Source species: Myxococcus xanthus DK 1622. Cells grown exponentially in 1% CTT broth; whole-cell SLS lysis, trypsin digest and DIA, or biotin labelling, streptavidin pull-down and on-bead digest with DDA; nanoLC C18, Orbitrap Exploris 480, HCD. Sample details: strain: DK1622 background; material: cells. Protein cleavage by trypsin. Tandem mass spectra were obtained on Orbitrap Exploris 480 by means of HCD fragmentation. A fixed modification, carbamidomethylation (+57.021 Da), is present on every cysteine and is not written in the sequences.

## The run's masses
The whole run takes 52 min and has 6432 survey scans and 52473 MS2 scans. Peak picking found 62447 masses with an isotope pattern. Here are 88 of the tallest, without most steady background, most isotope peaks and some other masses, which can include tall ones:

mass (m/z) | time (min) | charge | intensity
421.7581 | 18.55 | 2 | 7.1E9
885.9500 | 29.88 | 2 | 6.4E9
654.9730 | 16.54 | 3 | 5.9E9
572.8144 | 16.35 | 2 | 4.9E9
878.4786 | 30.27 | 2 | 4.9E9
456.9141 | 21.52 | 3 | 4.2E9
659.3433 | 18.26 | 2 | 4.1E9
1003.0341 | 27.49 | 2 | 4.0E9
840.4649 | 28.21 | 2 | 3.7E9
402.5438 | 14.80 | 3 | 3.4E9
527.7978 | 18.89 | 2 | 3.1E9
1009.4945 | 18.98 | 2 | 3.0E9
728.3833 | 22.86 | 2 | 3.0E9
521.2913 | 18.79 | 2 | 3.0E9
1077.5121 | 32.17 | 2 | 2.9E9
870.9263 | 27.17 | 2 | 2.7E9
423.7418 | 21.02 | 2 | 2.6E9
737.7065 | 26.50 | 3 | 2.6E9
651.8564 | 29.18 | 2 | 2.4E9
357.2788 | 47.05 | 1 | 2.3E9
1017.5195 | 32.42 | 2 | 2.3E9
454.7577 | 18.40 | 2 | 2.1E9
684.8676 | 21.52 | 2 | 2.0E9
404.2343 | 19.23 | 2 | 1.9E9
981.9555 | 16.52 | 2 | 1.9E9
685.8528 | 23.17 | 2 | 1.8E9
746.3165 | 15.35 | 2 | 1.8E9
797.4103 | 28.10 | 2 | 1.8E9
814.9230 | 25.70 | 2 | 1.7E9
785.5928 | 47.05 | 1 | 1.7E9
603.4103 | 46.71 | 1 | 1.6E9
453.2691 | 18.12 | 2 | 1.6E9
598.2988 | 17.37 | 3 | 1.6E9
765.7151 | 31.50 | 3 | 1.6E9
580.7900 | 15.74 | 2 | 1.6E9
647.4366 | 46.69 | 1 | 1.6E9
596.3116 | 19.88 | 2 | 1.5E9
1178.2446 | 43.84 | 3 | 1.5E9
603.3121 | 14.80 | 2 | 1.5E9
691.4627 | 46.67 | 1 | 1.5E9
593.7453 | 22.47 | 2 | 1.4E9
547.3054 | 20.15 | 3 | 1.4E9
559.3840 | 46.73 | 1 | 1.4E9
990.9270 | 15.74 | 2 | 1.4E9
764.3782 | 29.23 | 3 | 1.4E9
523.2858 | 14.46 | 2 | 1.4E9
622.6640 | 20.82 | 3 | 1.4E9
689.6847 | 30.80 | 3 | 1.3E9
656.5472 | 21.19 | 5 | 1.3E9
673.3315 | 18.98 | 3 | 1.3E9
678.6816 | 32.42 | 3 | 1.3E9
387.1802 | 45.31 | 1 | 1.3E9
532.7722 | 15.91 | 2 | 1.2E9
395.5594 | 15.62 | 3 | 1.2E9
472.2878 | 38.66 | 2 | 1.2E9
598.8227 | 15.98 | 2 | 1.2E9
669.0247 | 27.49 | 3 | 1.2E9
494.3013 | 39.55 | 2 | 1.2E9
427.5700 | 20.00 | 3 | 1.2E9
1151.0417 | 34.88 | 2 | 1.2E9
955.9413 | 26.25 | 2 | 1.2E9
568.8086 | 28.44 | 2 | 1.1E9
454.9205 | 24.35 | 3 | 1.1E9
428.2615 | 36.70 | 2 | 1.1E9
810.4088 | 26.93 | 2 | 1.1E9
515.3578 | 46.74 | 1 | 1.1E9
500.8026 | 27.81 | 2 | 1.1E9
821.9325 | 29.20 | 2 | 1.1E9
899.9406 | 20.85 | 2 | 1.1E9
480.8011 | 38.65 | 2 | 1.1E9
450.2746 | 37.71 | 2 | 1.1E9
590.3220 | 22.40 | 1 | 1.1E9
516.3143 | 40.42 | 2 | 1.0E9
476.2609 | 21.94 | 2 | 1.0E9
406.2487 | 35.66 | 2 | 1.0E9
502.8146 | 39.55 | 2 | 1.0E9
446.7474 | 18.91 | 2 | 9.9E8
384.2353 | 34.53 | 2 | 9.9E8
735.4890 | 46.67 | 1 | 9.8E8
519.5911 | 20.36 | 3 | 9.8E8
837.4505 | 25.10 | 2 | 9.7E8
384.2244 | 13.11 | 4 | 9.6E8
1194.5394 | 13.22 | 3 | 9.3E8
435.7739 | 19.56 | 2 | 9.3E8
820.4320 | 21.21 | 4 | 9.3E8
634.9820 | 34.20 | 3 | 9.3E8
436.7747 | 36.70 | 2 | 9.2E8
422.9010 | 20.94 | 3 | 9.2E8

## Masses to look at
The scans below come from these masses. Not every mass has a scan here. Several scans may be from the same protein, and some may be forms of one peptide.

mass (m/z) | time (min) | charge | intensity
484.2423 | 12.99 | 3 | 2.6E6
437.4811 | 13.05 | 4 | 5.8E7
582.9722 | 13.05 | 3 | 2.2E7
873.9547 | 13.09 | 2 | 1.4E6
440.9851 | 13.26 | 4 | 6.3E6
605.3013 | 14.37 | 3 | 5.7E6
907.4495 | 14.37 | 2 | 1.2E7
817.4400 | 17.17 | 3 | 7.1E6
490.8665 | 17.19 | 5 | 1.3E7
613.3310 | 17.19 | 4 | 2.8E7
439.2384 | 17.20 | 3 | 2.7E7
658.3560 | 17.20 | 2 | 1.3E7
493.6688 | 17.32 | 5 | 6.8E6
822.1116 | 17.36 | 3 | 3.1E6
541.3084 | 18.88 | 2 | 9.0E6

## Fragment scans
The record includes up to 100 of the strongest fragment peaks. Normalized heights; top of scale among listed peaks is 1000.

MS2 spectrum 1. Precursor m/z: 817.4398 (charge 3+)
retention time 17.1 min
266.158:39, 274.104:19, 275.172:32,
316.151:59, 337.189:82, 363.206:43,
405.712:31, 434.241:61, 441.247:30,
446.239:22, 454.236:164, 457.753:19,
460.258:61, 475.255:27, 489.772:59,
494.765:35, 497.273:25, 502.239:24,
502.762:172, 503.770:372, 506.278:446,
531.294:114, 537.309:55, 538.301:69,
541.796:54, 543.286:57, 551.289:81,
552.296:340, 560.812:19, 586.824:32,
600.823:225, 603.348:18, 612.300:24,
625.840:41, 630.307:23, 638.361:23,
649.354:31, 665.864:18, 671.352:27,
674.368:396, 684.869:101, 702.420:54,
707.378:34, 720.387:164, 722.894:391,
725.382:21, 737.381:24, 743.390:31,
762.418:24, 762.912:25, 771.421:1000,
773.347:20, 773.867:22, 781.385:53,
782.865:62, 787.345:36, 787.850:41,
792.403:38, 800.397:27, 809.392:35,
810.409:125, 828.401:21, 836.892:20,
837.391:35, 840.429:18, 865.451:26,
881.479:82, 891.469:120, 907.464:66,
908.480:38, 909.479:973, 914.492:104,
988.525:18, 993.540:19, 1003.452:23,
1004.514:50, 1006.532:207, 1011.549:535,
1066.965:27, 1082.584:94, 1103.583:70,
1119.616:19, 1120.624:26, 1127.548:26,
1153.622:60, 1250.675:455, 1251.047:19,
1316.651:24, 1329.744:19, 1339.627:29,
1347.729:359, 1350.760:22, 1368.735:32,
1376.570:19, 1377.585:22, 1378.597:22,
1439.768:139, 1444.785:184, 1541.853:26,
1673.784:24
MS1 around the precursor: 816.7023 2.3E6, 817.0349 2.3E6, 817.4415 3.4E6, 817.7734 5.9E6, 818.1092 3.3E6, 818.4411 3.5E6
Peak annotations: 266.158: b2, 274.104: TGD internal, 275.172: y2, 337.189: PPAA internal, 363.206: PPPA internal, 405.712: b8 2+, 434.241: PPPAA internal, 446.239: b9-H2O 2+, 457.753: y8 2+, 460.258: PPPPA internal, 475.255: y4, 494.765: b10-H2O 2+, 497.273: y9-H2O 2+, 503.770: b10 2+, 506.278: y9 2+, 531.294: PPPPAA internal, 537.309: b5, 541.796: y10 2+, 543.286: b11-H2O 2+, 552.296: b11 2+, 600.823: b12 2+, 603.348: y5, 625.840: y12 2+, 638.361: b6, 649.354: b13 2+, 674.368: y13 2+, 684.869: b14 2+, 702.420: y6, 720.387: b15 2+, 722.894: y14 2+, 762.418: y15-H2O 2+, 762.912: y15-NH3 2+, 771.421: y15 2+, 792.403: b8-H2O, 810.409: b8, 881.479: a9, 891.469: b9-H2O, 909.479: b9, 914.492: y8, 988.525: b20 2+, 993.540: y9-H2O, 1006.532: b10, 1011.549: y9, 1082.584: y10, 1103.583: b11, 1153.622: y11, 1250.675: y12, 1347.729: y13, 1368.735: b14, 1439.768: b15, 1444.785: y14
Sequence: KHASLTGDVPPPPAAPPDVKAEQK - 99%
Protein: Uncharacterized protein (MXAN_2454, Q1D9J9)

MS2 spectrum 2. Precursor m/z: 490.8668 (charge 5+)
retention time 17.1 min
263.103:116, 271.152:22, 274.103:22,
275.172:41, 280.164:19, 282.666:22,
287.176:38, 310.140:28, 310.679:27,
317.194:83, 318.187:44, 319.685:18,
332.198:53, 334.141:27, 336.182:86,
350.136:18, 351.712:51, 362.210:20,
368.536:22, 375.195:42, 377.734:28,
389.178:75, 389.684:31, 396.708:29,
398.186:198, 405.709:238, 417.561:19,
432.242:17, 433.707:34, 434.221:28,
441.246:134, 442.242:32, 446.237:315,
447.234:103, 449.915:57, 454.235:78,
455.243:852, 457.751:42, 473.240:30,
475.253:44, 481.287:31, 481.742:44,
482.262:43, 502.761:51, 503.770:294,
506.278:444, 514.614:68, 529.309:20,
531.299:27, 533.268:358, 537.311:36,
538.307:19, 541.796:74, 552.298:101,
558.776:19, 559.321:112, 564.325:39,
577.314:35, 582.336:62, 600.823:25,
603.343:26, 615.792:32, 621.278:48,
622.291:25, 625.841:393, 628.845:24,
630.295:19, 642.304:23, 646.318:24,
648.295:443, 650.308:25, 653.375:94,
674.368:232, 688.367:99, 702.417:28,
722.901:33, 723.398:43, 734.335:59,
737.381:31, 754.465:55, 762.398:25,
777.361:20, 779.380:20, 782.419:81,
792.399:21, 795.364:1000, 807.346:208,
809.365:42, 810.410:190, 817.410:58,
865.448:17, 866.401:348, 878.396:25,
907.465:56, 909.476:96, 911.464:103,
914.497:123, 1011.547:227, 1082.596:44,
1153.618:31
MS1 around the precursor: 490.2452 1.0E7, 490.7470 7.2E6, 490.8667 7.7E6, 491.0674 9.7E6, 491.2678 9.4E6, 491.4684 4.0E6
Same neutral mass as scan 1, in a different charge state and at about the same time. Shared peaks include that scan's y9, y9 2+, y10, y10 2+, y11, y12 2+, y13 2+ and y14 2+.
Peak annotations: 274.103: TGD internal, 275.172: y2, 310.140: PPD internal, 310.679: b6-H2O 2+, 319.685: b6 2+, 336.182: b10 3+, 351.712: y6 2+, 368.536: b11 3+, 396.708: b8-H2O 2+, 405.709: b8 2+, 417.561: y12 3+, 446.237: b9-H2O 2+, 449.915: y13 3+, 455.243: b9 2+, 457.751: y8 2+, 475.253: y4, 482.262: y14 3+, 503.770: b10 2+, 506.278: y9 2+, 514.614: y15 3+, 537.311: b5, 541.796: y10 2+, 552.298: b11 2+, 577.314: y11 2+, 600.823: b12 2+, 603.343: y5, 625.841: y12 2+, 674.368: y13 2+, 702.417: y6, 722.901: y14 2+, 723.398: y14 2+ isotope, 782.419: a8, 792.399: b8-H2O, 810.410: b8, 909.476: b9, 914.497: y8, 1011.547: y9, 1082.596: y10, 1153.618: y11
Sequence: KHASLTGDVPPPPAAPPDVKAEQK - 99%
Protein: Uncharacterized protein (MXAN_2454, Q1D9J9)
Probably co-isolated: LAFDSAEAR, 2+, precursor 490.25. Ions: 332.198: b3, 533.268: y5, 648.295: y6, 734.335: b7, 795.364: y7, 866.401: y8

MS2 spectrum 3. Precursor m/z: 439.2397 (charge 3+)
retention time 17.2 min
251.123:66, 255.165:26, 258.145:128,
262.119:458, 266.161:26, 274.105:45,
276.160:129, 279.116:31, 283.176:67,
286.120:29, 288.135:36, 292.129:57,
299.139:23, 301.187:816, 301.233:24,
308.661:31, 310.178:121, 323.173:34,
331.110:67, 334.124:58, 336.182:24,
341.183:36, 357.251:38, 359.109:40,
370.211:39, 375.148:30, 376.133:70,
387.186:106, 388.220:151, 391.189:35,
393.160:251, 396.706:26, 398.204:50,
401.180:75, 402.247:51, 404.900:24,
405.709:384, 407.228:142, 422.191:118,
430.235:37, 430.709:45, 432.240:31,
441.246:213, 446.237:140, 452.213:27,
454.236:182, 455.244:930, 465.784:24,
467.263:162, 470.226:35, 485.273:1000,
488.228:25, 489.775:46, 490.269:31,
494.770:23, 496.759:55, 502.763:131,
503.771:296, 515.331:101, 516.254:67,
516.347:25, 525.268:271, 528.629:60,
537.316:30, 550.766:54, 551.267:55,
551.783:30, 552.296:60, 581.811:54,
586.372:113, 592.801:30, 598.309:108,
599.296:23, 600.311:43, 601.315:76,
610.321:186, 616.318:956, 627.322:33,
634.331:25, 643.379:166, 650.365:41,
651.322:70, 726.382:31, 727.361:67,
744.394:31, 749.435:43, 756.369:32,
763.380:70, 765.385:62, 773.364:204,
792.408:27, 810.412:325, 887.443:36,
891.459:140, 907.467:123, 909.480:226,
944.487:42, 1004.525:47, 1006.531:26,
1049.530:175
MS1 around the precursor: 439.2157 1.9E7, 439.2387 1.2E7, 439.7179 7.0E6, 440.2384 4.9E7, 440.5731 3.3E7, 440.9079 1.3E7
Against scan 1, the neutral mass is about 1134.60 Da lighter. The peaks in common include that scan's b2, b5, b8, b8 2+, b9, b10, b10 2+ and b11 2+. Moved by the same mass: scan 1's y14 to 310.178 (y3 here).
Peak annotations: 266.161: b2, 274.105: TGD internal, 310.178: y3, 387.186: LTGD internal, 396.706: b8-H2O 2+, 405.709: b8 2+, 407.228: y4, 446.237: b9-H2O 2+, 455.244: b9 2+, 494.770: b10-H2O 2+, 503.771: b10 2+, 537.316: b5, 552.296: b11 2+, 792.408: b8-H2O, 810.412: b8, 909.480: b9, 1006.531: b10
Sequence: KHASLTGDVPPPP - 98%
Protein: Uncharacterized protein (MXAN_2454, Q1D9J9)

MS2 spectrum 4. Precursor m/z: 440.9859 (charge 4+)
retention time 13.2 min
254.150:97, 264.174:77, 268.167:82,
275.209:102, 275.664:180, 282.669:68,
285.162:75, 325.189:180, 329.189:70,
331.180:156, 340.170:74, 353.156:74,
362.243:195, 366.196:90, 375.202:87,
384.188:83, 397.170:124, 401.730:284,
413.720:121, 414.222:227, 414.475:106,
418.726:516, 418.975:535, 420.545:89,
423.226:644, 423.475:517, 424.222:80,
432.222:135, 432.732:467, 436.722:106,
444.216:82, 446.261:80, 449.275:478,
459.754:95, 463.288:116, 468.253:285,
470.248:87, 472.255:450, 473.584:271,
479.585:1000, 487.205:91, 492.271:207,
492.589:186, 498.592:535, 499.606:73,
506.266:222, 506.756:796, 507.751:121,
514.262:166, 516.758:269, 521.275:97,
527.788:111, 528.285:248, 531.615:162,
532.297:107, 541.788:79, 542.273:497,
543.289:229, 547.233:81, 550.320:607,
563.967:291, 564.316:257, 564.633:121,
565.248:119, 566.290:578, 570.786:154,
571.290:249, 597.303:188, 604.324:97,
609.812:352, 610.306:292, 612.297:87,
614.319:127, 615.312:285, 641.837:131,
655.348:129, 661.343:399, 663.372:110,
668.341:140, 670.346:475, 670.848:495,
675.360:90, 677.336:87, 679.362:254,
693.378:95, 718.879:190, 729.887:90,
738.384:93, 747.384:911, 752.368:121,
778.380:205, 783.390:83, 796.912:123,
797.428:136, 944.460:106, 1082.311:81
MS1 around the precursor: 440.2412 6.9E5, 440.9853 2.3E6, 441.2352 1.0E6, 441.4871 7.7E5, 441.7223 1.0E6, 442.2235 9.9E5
Peak annotations: 254.150: PVG internal, 268.167: b3, 275.209: y2, 275.664: y5 2+, 325.189: b4, 331.180: y6-H2O 2+, 362.243: y3, 413.720: y7 2+, 423.226: y17 4+, 423.475: y17 4+ isotope, 424.222: b10-NH3 2+, 432.732: b10 2+, 449.275: y4, 468.253: b11 2+, 479.585: y14 3+, 498.592: y15 3+, 506.756: y9 2+, 531.615: y16 3+, 541.788: b12 2+, 550.320: y5, 563.967: y17 3+, 597.303: b13-H2O 2+, 604.324: y11-H2O 2+, 641.837: y12 2+, 670.346: y13 2+, 670.848: y13 2+ isotope, 679.362: y6, 718.879: y14 2+, 738.384: y15-H2O 2+, 747.384: y15 2+, 796.912: y16 2+
Sequence: APVGPGGAK(me)DAFETSSKK - 80%; else APVGPGGAKD(me)AFETSSKK - 5%
The site of the modification is ambiguous.
Protein: Uncharacterized protein (MXAN_2454, Q1D9J9)

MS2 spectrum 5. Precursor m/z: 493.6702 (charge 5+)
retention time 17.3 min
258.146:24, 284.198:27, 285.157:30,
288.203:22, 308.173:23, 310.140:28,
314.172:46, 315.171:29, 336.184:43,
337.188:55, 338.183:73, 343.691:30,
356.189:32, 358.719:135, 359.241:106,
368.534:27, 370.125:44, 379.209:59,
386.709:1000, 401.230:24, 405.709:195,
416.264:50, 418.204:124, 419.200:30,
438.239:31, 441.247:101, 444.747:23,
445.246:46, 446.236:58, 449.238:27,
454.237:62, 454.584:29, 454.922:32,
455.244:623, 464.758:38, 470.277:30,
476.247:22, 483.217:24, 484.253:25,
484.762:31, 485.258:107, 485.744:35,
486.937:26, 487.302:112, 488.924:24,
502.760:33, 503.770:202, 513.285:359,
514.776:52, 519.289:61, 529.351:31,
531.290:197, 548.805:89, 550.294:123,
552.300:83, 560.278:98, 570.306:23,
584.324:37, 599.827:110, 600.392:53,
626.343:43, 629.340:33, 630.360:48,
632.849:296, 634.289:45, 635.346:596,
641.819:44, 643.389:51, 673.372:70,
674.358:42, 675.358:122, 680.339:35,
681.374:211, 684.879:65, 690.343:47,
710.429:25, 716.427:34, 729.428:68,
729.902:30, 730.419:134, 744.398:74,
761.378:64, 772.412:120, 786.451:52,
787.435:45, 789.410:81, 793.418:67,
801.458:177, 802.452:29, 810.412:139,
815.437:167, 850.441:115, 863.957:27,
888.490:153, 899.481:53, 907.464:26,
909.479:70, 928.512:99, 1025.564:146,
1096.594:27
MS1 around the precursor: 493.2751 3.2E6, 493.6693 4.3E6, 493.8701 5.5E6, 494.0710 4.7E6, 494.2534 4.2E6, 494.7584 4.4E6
Peak annotations: 258.146: y2-NH3, 310.140: PPD internal, 336.184: b10 3+, 337.188: PPAA internal, 358.719: y6 2+, 368.534: b11 3+, 405.709: b8 2+, 446.236: b9-H2O 2+, 454.584: y13 3+, 454.922: y13 3+ isotope, 455.244: b9 2+, 464.758: y8 2+, 486.937: y14 3+, 503.770: b10 2+, 513.285: y9 2+, 519.289: y15 3+, 531.290: PPPPAA internal, 548.805: y10 2+, 552.300: b11 2+, 584.324: y11 2+, 632.849: y12 2+, 681.374: y13 2+, 716.427: y6, 729.902: y14 2+, 810.412: b8, 909.479: b9, 928.512: y8, 1025.564: y9, 1096.594: y10
Sequence: KHASLTGDVPPPPAAPPDVK(me)AEQK - 30%; else KHASLTGDVPPPPAAPPDVKAE(me)QK - 10%
The site of the modification is ambiguous.
Protein: Uncharacterized protein (MXAN_2454, Q1D9J9), if the peptide is right

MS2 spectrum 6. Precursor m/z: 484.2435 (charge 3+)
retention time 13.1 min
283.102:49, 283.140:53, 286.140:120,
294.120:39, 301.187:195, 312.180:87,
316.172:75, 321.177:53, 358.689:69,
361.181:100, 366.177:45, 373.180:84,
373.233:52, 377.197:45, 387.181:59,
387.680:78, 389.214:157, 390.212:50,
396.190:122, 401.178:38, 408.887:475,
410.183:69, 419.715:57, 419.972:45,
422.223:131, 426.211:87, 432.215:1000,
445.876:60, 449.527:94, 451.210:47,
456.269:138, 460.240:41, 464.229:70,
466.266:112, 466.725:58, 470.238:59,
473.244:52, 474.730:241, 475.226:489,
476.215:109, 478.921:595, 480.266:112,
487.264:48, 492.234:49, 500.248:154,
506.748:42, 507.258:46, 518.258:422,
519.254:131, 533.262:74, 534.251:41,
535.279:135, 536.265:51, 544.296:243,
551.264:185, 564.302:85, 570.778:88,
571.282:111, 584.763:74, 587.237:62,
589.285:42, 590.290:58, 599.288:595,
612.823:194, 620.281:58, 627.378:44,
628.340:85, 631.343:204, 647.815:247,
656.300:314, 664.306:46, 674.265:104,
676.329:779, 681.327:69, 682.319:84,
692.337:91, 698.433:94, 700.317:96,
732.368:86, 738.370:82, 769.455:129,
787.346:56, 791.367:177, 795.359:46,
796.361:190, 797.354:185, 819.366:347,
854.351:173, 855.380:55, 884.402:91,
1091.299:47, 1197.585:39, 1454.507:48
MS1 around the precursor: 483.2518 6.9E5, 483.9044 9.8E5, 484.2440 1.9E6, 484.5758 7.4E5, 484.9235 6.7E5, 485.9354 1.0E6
Peak annotations: 321.177: y3, 377.197: b9 2+, 422.223: y4, 432.215: y13 3+, 506.748: y9 2+, 533.262: y5-H2O, 551.264: y5, 570.778: y11 2+, 571.282: y11 2+ isotope, 590.290: y12-H2O 2+, 599.288: y12 2+, 647.815: y13 2+, 676.329: y14 2+, 884.402: y8, 1197.585: y12
Sequence: VGPGGAKDAFETSSK - 99%
Protein: Uncharacterized protein (MXAN_2454, Q1D9J9)

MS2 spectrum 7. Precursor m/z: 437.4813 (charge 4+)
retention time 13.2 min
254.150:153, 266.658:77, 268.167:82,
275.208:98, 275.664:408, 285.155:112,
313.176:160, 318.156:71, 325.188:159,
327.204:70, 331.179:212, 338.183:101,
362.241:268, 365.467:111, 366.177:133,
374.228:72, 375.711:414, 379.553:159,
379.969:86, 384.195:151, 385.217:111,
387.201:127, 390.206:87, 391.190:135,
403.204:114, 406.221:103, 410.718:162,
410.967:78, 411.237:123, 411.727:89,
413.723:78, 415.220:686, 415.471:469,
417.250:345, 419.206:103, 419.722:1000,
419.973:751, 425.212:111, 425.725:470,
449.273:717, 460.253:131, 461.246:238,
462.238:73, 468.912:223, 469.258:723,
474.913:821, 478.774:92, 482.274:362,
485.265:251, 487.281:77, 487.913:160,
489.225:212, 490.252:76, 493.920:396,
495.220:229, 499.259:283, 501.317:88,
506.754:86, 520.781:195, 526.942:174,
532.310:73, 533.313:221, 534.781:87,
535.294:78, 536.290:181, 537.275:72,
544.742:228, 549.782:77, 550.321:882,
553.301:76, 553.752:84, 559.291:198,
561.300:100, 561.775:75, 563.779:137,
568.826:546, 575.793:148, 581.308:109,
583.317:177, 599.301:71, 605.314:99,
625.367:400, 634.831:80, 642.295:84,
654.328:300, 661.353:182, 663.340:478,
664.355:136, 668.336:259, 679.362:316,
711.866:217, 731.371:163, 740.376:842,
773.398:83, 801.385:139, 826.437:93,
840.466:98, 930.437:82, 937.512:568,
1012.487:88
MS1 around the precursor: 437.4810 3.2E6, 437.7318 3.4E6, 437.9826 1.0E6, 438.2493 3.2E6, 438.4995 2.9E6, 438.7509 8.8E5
Peak annotations: 254.150: PVG internal, 266.658: y5-H2O 2+, 268.167: b3, 275.208: y2, 275.664: y5 2+, 325.188: b4, 331.179: y6-H2O 2+, 362.241: y3, 411.237: PGGAK internal, 413.723: y7 2+, 419.722: y17 4+, 419.973: y17 4+ isotope, 425.725: b10 2+, 449.273: y4, 461.246: b11 2+, 462.238: KDAF internal, 474.913: y14 3+, 493.920: y15 3+, 506.754: y9 2+, 526.942: y16 3+, 532.310: y5-H2O, 534.781: b12 2+, 536.290: b7, 550.321: y5, 559.291: y17 3+, 599.301: b13 2+, 634.831: y12 2+, 654.328: y13-H2O 2+, 661.353: y6-H2O, 663.340: y13 2+, 679.362: y6, 711.866: y14 2+, 731.371: y15-H2O 2+, 740.376: y15 2+, 826.437: y7, 1012.487: y9
Sequence: APVGPGGAKDAFETSSKK - 99%
Protein: Uncharacterized protein (MXAN_2454, Q1D9J9)
Probably co-isolated: VHEEFEDGHSGVSYR, 4+, precursor 437.70. Ions: 338.183: y2, 366.177: b3, 425.212: y3, 495.220: b4, 581.308: y5, 668.336: y6

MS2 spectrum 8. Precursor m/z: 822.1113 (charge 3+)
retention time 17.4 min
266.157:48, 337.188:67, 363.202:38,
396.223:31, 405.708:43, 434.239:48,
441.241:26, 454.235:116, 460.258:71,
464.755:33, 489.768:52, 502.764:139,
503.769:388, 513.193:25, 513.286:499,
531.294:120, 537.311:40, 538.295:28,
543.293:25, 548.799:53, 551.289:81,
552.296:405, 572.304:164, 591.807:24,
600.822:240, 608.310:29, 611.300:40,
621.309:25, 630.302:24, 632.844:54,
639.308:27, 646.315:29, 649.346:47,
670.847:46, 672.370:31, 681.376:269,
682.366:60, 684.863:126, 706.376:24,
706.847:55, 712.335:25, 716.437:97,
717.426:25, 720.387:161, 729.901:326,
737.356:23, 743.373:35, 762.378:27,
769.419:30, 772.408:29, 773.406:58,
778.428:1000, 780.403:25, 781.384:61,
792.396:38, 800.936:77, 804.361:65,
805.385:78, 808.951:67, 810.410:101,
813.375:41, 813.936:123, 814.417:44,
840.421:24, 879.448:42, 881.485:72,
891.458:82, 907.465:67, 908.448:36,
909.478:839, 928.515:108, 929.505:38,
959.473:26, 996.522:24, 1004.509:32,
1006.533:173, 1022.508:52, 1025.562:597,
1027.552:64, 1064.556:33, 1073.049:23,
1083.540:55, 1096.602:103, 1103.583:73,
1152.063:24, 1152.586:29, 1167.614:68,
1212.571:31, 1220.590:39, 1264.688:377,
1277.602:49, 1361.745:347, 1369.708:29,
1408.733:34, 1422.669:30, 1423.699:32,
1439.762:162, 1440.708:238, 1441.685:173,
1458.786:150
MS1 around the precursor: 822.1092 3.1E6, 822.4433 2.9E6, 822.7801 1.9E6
Compared with scan 2, this peptide measures about 14.01 Da heavier. The peaks in common include that scan's b5, b8, b8 2+, b9, b10 2+, b11 2+ and b12 2+. Shifted by that mass, divided by the ion's charge: that scan's y6 to 716.437, y8 to 928.515, y8 2+ to 464.755, y9 to 1025.562, y9 2+ to 513.286.
Peak annotations: 266.157: b2, 337.188: PPAA internal, 363.202: PPPA internal, 405.708: b8 2+, 434.239: PPPAA internal, 460.258: PPPPA internal, 464.755: y8 2+, 503.769: b10 2+, 513.286: y9 2+, 531.294: PPPPAA internal, 537.311: b5, 543.293: b11-H2O 2+, 548.799: y10 2+, 552.296: b11 2+, 591.807: b12-H2O 2+, 600.822: b12 2+, 632.844: y12 2+, 649.346: b13 2+, 672.370: y13-H2O 2+, 681.376: y13 2+, 684.863: b14 2+, 716.437: y6, 720.387: b15 2+, 729.901: y14 2+, 769.419: y15-H2O 2+, 778.428: y15 2+, 792.396: b8-H2O, 810.410: b8, 814.417: y7-NH3, 881.485: a9, 891.458: b9-H2O, 909.478: b9, 928.515: y8, 1006.533: b10, 1025.562: y9, 1064.556: y21 2+, 1096.602: y10, 1103.583: b11, 1264.688: y12, 1361.745: y13, 1439.762: b15, 1458.786: y14
Sequence: KHASLTGDVPPPPAAPPDVK(me)AEQK - 55%; else KHASLTGDVPPPPAAPPDVKAE(me)QK - 20%; else KHASLTGDVPPPPAAPPDVKAEQK(me) - 10%
The site of the modification is ambiguous.
Protein: Uncharacterized protein (MXAN_2454, Q1D9J9)

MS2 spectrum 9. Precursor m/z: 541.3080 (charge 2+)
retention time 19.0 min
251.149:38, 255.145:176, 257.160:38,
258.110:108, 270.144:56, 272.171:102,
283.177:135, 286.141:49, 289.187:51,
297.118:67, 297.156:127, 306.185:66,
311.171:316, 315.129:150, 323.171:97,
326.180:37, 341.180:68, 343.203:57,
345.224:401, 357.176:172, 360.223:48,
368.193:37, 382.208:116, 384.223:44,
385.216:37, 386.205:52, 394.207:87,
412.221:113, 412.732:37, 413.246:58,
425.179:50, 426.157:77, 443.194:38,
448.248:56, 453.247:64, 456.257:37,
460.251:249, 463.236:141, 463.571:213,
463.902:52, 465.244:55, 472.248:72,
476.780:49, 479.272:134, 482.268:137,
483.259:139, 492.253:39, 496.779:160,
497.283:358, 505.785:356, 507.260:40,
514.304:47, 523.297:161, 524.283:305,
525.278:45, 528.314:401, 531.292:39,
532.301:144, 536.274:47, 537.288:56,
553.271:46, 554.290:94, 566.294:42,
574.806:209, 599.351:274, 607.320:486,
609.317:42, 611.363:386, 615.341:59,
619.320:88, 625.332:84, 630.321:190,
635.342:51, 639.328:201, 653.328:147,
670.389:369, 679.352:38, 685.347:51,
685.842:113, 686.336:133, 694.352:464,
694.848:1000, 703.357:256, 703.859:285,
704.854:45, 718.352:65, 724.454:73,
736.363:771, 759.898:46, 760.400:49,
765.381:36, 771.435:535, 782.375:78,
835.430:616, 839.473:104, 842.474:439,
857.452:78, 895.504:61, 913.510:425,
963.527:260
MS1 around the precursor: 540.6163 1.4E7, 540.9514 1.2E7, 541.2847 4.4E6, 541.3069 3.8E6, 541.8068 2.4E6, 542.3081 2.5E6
Peak annotations: 283.177: a4, 289.187: y3, 311.171: b4, 341.180: PAAT internal, 360.223: y4, 382.208: PAAAA internal, 384.223: a5, 394.207: b5-H2O, 412.221: b5, 412.732: y10-H2O 2+, 465.244: b6-H2O, 483.259: b6, 496.779: y12-H2O 2+, 505.785: y12 2+, 528.314: y6, 532.301: prec-H2O 2+, 554.290: b7, 599.351: y7, 670.389: y8, 771.435: y9, 842.474: y10, 895.504: y11-H2O, 913.510: y11
Sequence: APAATAAPAAAAK - 90%
Protein: Uncharacterized protein (MXAN_2454, Q1D9J9)

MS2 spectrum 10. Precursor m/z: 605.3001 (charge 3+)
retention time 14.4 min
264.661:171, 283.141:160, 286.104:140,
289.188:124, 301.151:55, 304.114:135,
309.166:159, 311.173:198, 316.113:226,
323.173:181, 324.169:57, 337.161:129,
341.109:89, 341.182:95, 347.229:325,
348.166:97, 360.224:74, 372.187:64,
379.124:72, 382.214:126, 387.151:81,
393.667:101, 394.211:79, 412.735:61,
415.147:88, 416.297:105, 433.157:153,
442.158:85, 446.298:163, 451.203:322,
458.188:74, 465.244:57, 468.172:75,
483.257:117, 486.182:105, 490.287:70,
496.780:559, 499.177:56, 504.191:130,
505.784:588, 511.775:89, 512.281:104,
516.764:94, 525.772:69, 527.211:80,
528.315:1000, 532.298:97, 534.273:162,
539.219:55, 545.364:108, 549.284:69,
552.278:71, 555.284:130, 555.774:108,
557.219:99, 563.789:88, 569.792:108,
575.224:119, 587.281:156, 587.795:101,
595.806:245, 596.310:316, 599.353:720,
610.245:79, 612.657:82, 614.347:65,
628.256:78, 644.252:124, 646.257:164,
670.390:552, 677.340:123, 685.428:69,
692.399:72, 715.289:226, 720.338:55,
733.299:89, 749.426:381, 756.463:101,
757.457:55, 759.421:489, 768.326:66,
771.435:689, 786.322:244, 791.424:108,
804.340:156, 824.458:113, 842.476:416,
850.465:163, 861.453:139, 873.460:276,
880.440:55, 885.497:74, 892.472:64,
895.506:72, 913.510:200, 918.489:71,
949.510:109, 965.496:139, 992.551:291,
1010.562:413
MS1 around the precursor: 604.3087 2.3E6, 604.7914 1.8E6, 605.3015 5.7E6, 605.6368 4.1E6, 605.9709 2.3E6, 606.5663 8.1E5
Relative to scan 9, this peptide measures about 732.28 Da heavier. The peaks in common include scan 9's y4, y6, y7, y8, y9, y10, y11 and y12 2+.
Peak annotations: 264.661: y6 2+, 286.104: b3-H2O, 289.188: y3, 301.151: AAAS internal, 304.114: b3, 311.173: APAA internal, 316.113: DEA internal, 341.182: PAAT internal, 360.224: y4, 387.151: DEAA internal, 412.735: y10-H2O 2+, 415.147: b4-H2O, 433.157: b4, 483.257: PAATAA internal, 486.182: b5-H2O, 496.780: y12-H2O 2+, 504.191: b5, 505.784: y12 2+, 528.315: y6, 532.298: y13-H2O 2+, 557.219: b6-H2O, 575.224: b6, 599.353: y7, 628.256: b7-H2O, 670.390: y8, 715.289: b8-H2O, 733.299: b8, 771.435: y9, 786.322: b9-H2O, 804.340: b9, 824.458: y10-H2O, 842.476: y10, 895.506: y11-H2O, 913.510: y11, 992.551: y12-H2O, 1010.562: y12
Sequence: STDEAAASAPAATAAPAAAAK - 99%
Protein: Uncharacterized protein (MXAN_2454, Q1D9J9)

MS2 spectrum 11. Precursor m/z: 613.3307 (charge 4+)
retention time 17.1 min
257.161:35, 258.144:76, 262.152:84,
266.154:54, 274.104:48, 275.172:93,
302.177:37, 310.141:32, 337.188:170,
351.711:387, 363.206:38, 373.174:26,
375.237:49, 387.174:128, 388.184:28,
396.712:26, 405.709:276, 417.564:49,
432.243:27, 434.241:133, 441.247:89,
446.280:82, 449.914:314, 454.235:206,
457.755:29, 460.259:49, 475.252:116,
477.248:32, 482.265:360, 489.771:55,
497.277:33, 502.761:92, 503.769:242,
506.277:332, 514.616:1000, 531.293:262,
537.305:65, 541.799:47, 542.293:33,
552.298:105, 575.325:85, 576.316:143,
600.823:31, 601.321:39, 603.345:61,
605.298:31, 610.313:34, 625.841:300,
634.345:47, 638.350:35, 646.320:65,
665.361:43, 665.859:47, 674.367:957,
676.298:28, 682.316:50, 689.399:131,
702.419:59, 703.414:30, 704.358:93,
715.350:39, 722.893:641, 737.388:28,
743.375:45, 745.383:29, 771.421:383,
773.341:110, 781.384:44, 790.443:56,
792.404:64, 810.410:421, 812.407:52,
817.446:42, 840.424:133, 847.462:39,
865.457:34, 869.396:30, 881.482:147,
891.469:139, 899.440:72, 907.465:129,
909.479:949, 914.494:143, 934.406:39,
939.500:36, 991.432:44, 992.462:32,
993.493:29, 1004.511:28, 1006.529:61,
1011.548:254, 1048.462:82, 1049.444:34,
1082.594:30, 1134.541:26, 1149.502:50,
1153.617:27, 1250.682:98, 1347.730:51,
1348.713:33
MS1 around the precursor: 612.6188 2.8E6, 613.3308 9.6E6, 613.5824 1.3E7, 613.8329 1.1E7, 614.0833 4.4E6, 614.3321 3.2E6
Same neutral mass as scan 1, at another charge and at about the same time. The peaks in common include scan 1's y10 2+, y11, y12, y12 2+, y13, y13 2+, y14 2+ and y15 2+.
Peak annotations: 257.161: y2-H2O, 258.144: y2-NH3, 274.104: TGD internal, 275.172: y2, 302.177: y5 2+, 310.141: PPD internal, 337.188: PPAA internal, 351.711: y6 2+, 363.206: PPPA internal, 373.174: TGDV internal, 405.709: b8 2+, 417.564: y12 3+, 434.241: PPPAA internal, 449.914: y13 3+, 457.755: y8 2+, 460.259: PPPPA internal, 475.252: y4, 482.265: y14 3+, 497.277: y9-H2O 2+, 503.769: b10 2+, 506.277: y9 2+, 514.616: y15 3+, 531.293: PPPPAA internal, 537.305: PPDVK internal, 541.799: y10 2+, 552.298: b11 2+, 600.823: b12 2+, 601.321: b12 2+ isotope, 603.345: y5, 625.841: y12 2+, 665.361: y13-H2O 2+, 665.859: y13-NH3 2+, 674.367: y13 2+, 702.419: y6, 722.893: y14 2+, 771.421: y15 2+, 792.404: b8-H2O, 810.410: b8, 817.446: y7, 881.482: a9, 891.469: b9-H2O, 909.479: b9, 914.494: y8, 1006.529: b10, 1011.548: y9, 1082.594: y10, 1153.617: y11, 1250.682: y12, 1347.730: y13
Sequence: KHASLTGDVPPPPAAPPDVKAEQK - 99%
Protein: Uncharacterized protein (MXAN_2454, Q1D9J9)

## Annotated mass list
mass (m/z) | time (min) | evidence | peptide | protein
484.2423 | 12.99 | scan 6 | VGPGGAKDAFETSSK | Uncharacterized protein (Q1D9J9)
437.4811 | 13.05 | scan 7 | APVGPGGAKDAFETSSKK | Uncharacterized protein (Q1D9J9)
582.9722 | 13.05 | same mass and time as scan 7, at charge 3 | APVGPGGAKDAFETSSKK | Uncharacterized protein (Q1D9J9)
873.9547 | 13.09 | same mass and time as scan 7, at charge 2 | APVGPGGAKDAFETSSKK | Uncharacterized protein (Q1D9J9)
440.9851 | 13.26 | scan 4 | APVGPGGAK(me)DAFETSSKK (site uncertain) | Uncharacterized protein (Q1D9J9)
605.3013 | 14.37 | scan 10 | STDEAAASAPAATAAPAAAAK | Uncharacterized protein (Q1D9J9)
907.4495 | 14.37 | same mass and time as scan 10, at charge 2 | STDEAAASAPAATAAPAAAAK | Uncharacterized protein (Q1D9J9)
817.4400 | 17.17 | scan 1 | KHASLTGDVPPPPAAPPDVKAEQK | Uncharacterized protein (Q1D9J9)
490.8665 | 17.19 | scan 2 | KHASLTGDVPPPPAAPPDVKAEQK | Uncharacterized protein (Q1D9J9)
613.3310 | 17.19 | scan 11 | KHASLTGDVPPPPAAPPDVKAEQK | Uncharacterized protein (Q1D9J9)
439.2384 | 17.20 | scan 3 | KHASLTGDVPPPP | Uncharacterized protein (Q1D9J9)
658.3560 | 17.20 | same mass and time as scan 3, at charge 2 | KHASLTGDVPPPP | Uncharacterized protein (Q1D9J9)
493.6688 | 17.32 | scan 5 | KHASLTGDVPPPPAAPPDVK(me)AEQK (only a guess) | Uncharacterized protein (Q1D9J9), if the peptide is right
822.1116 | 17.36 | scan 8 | KHASLTGDVPPPPAAPPDVK(me)AEQK (site uncertain) | Uncharacterized protein (Q1D9J9)
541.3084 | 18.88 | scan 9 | APAATAAPAAAAK | Uncharacterized protein (Q1D9J9)

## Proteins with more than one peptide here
- Scans 1, 2, 3, 4, 6, 7, 8, 9, 10 and 11: 6 peptides of Uncharacterized protein (MXAN_2454, Q1D9J9). These scans cover residues 113-174 of its 193 residues. Scan 5 may belong here too.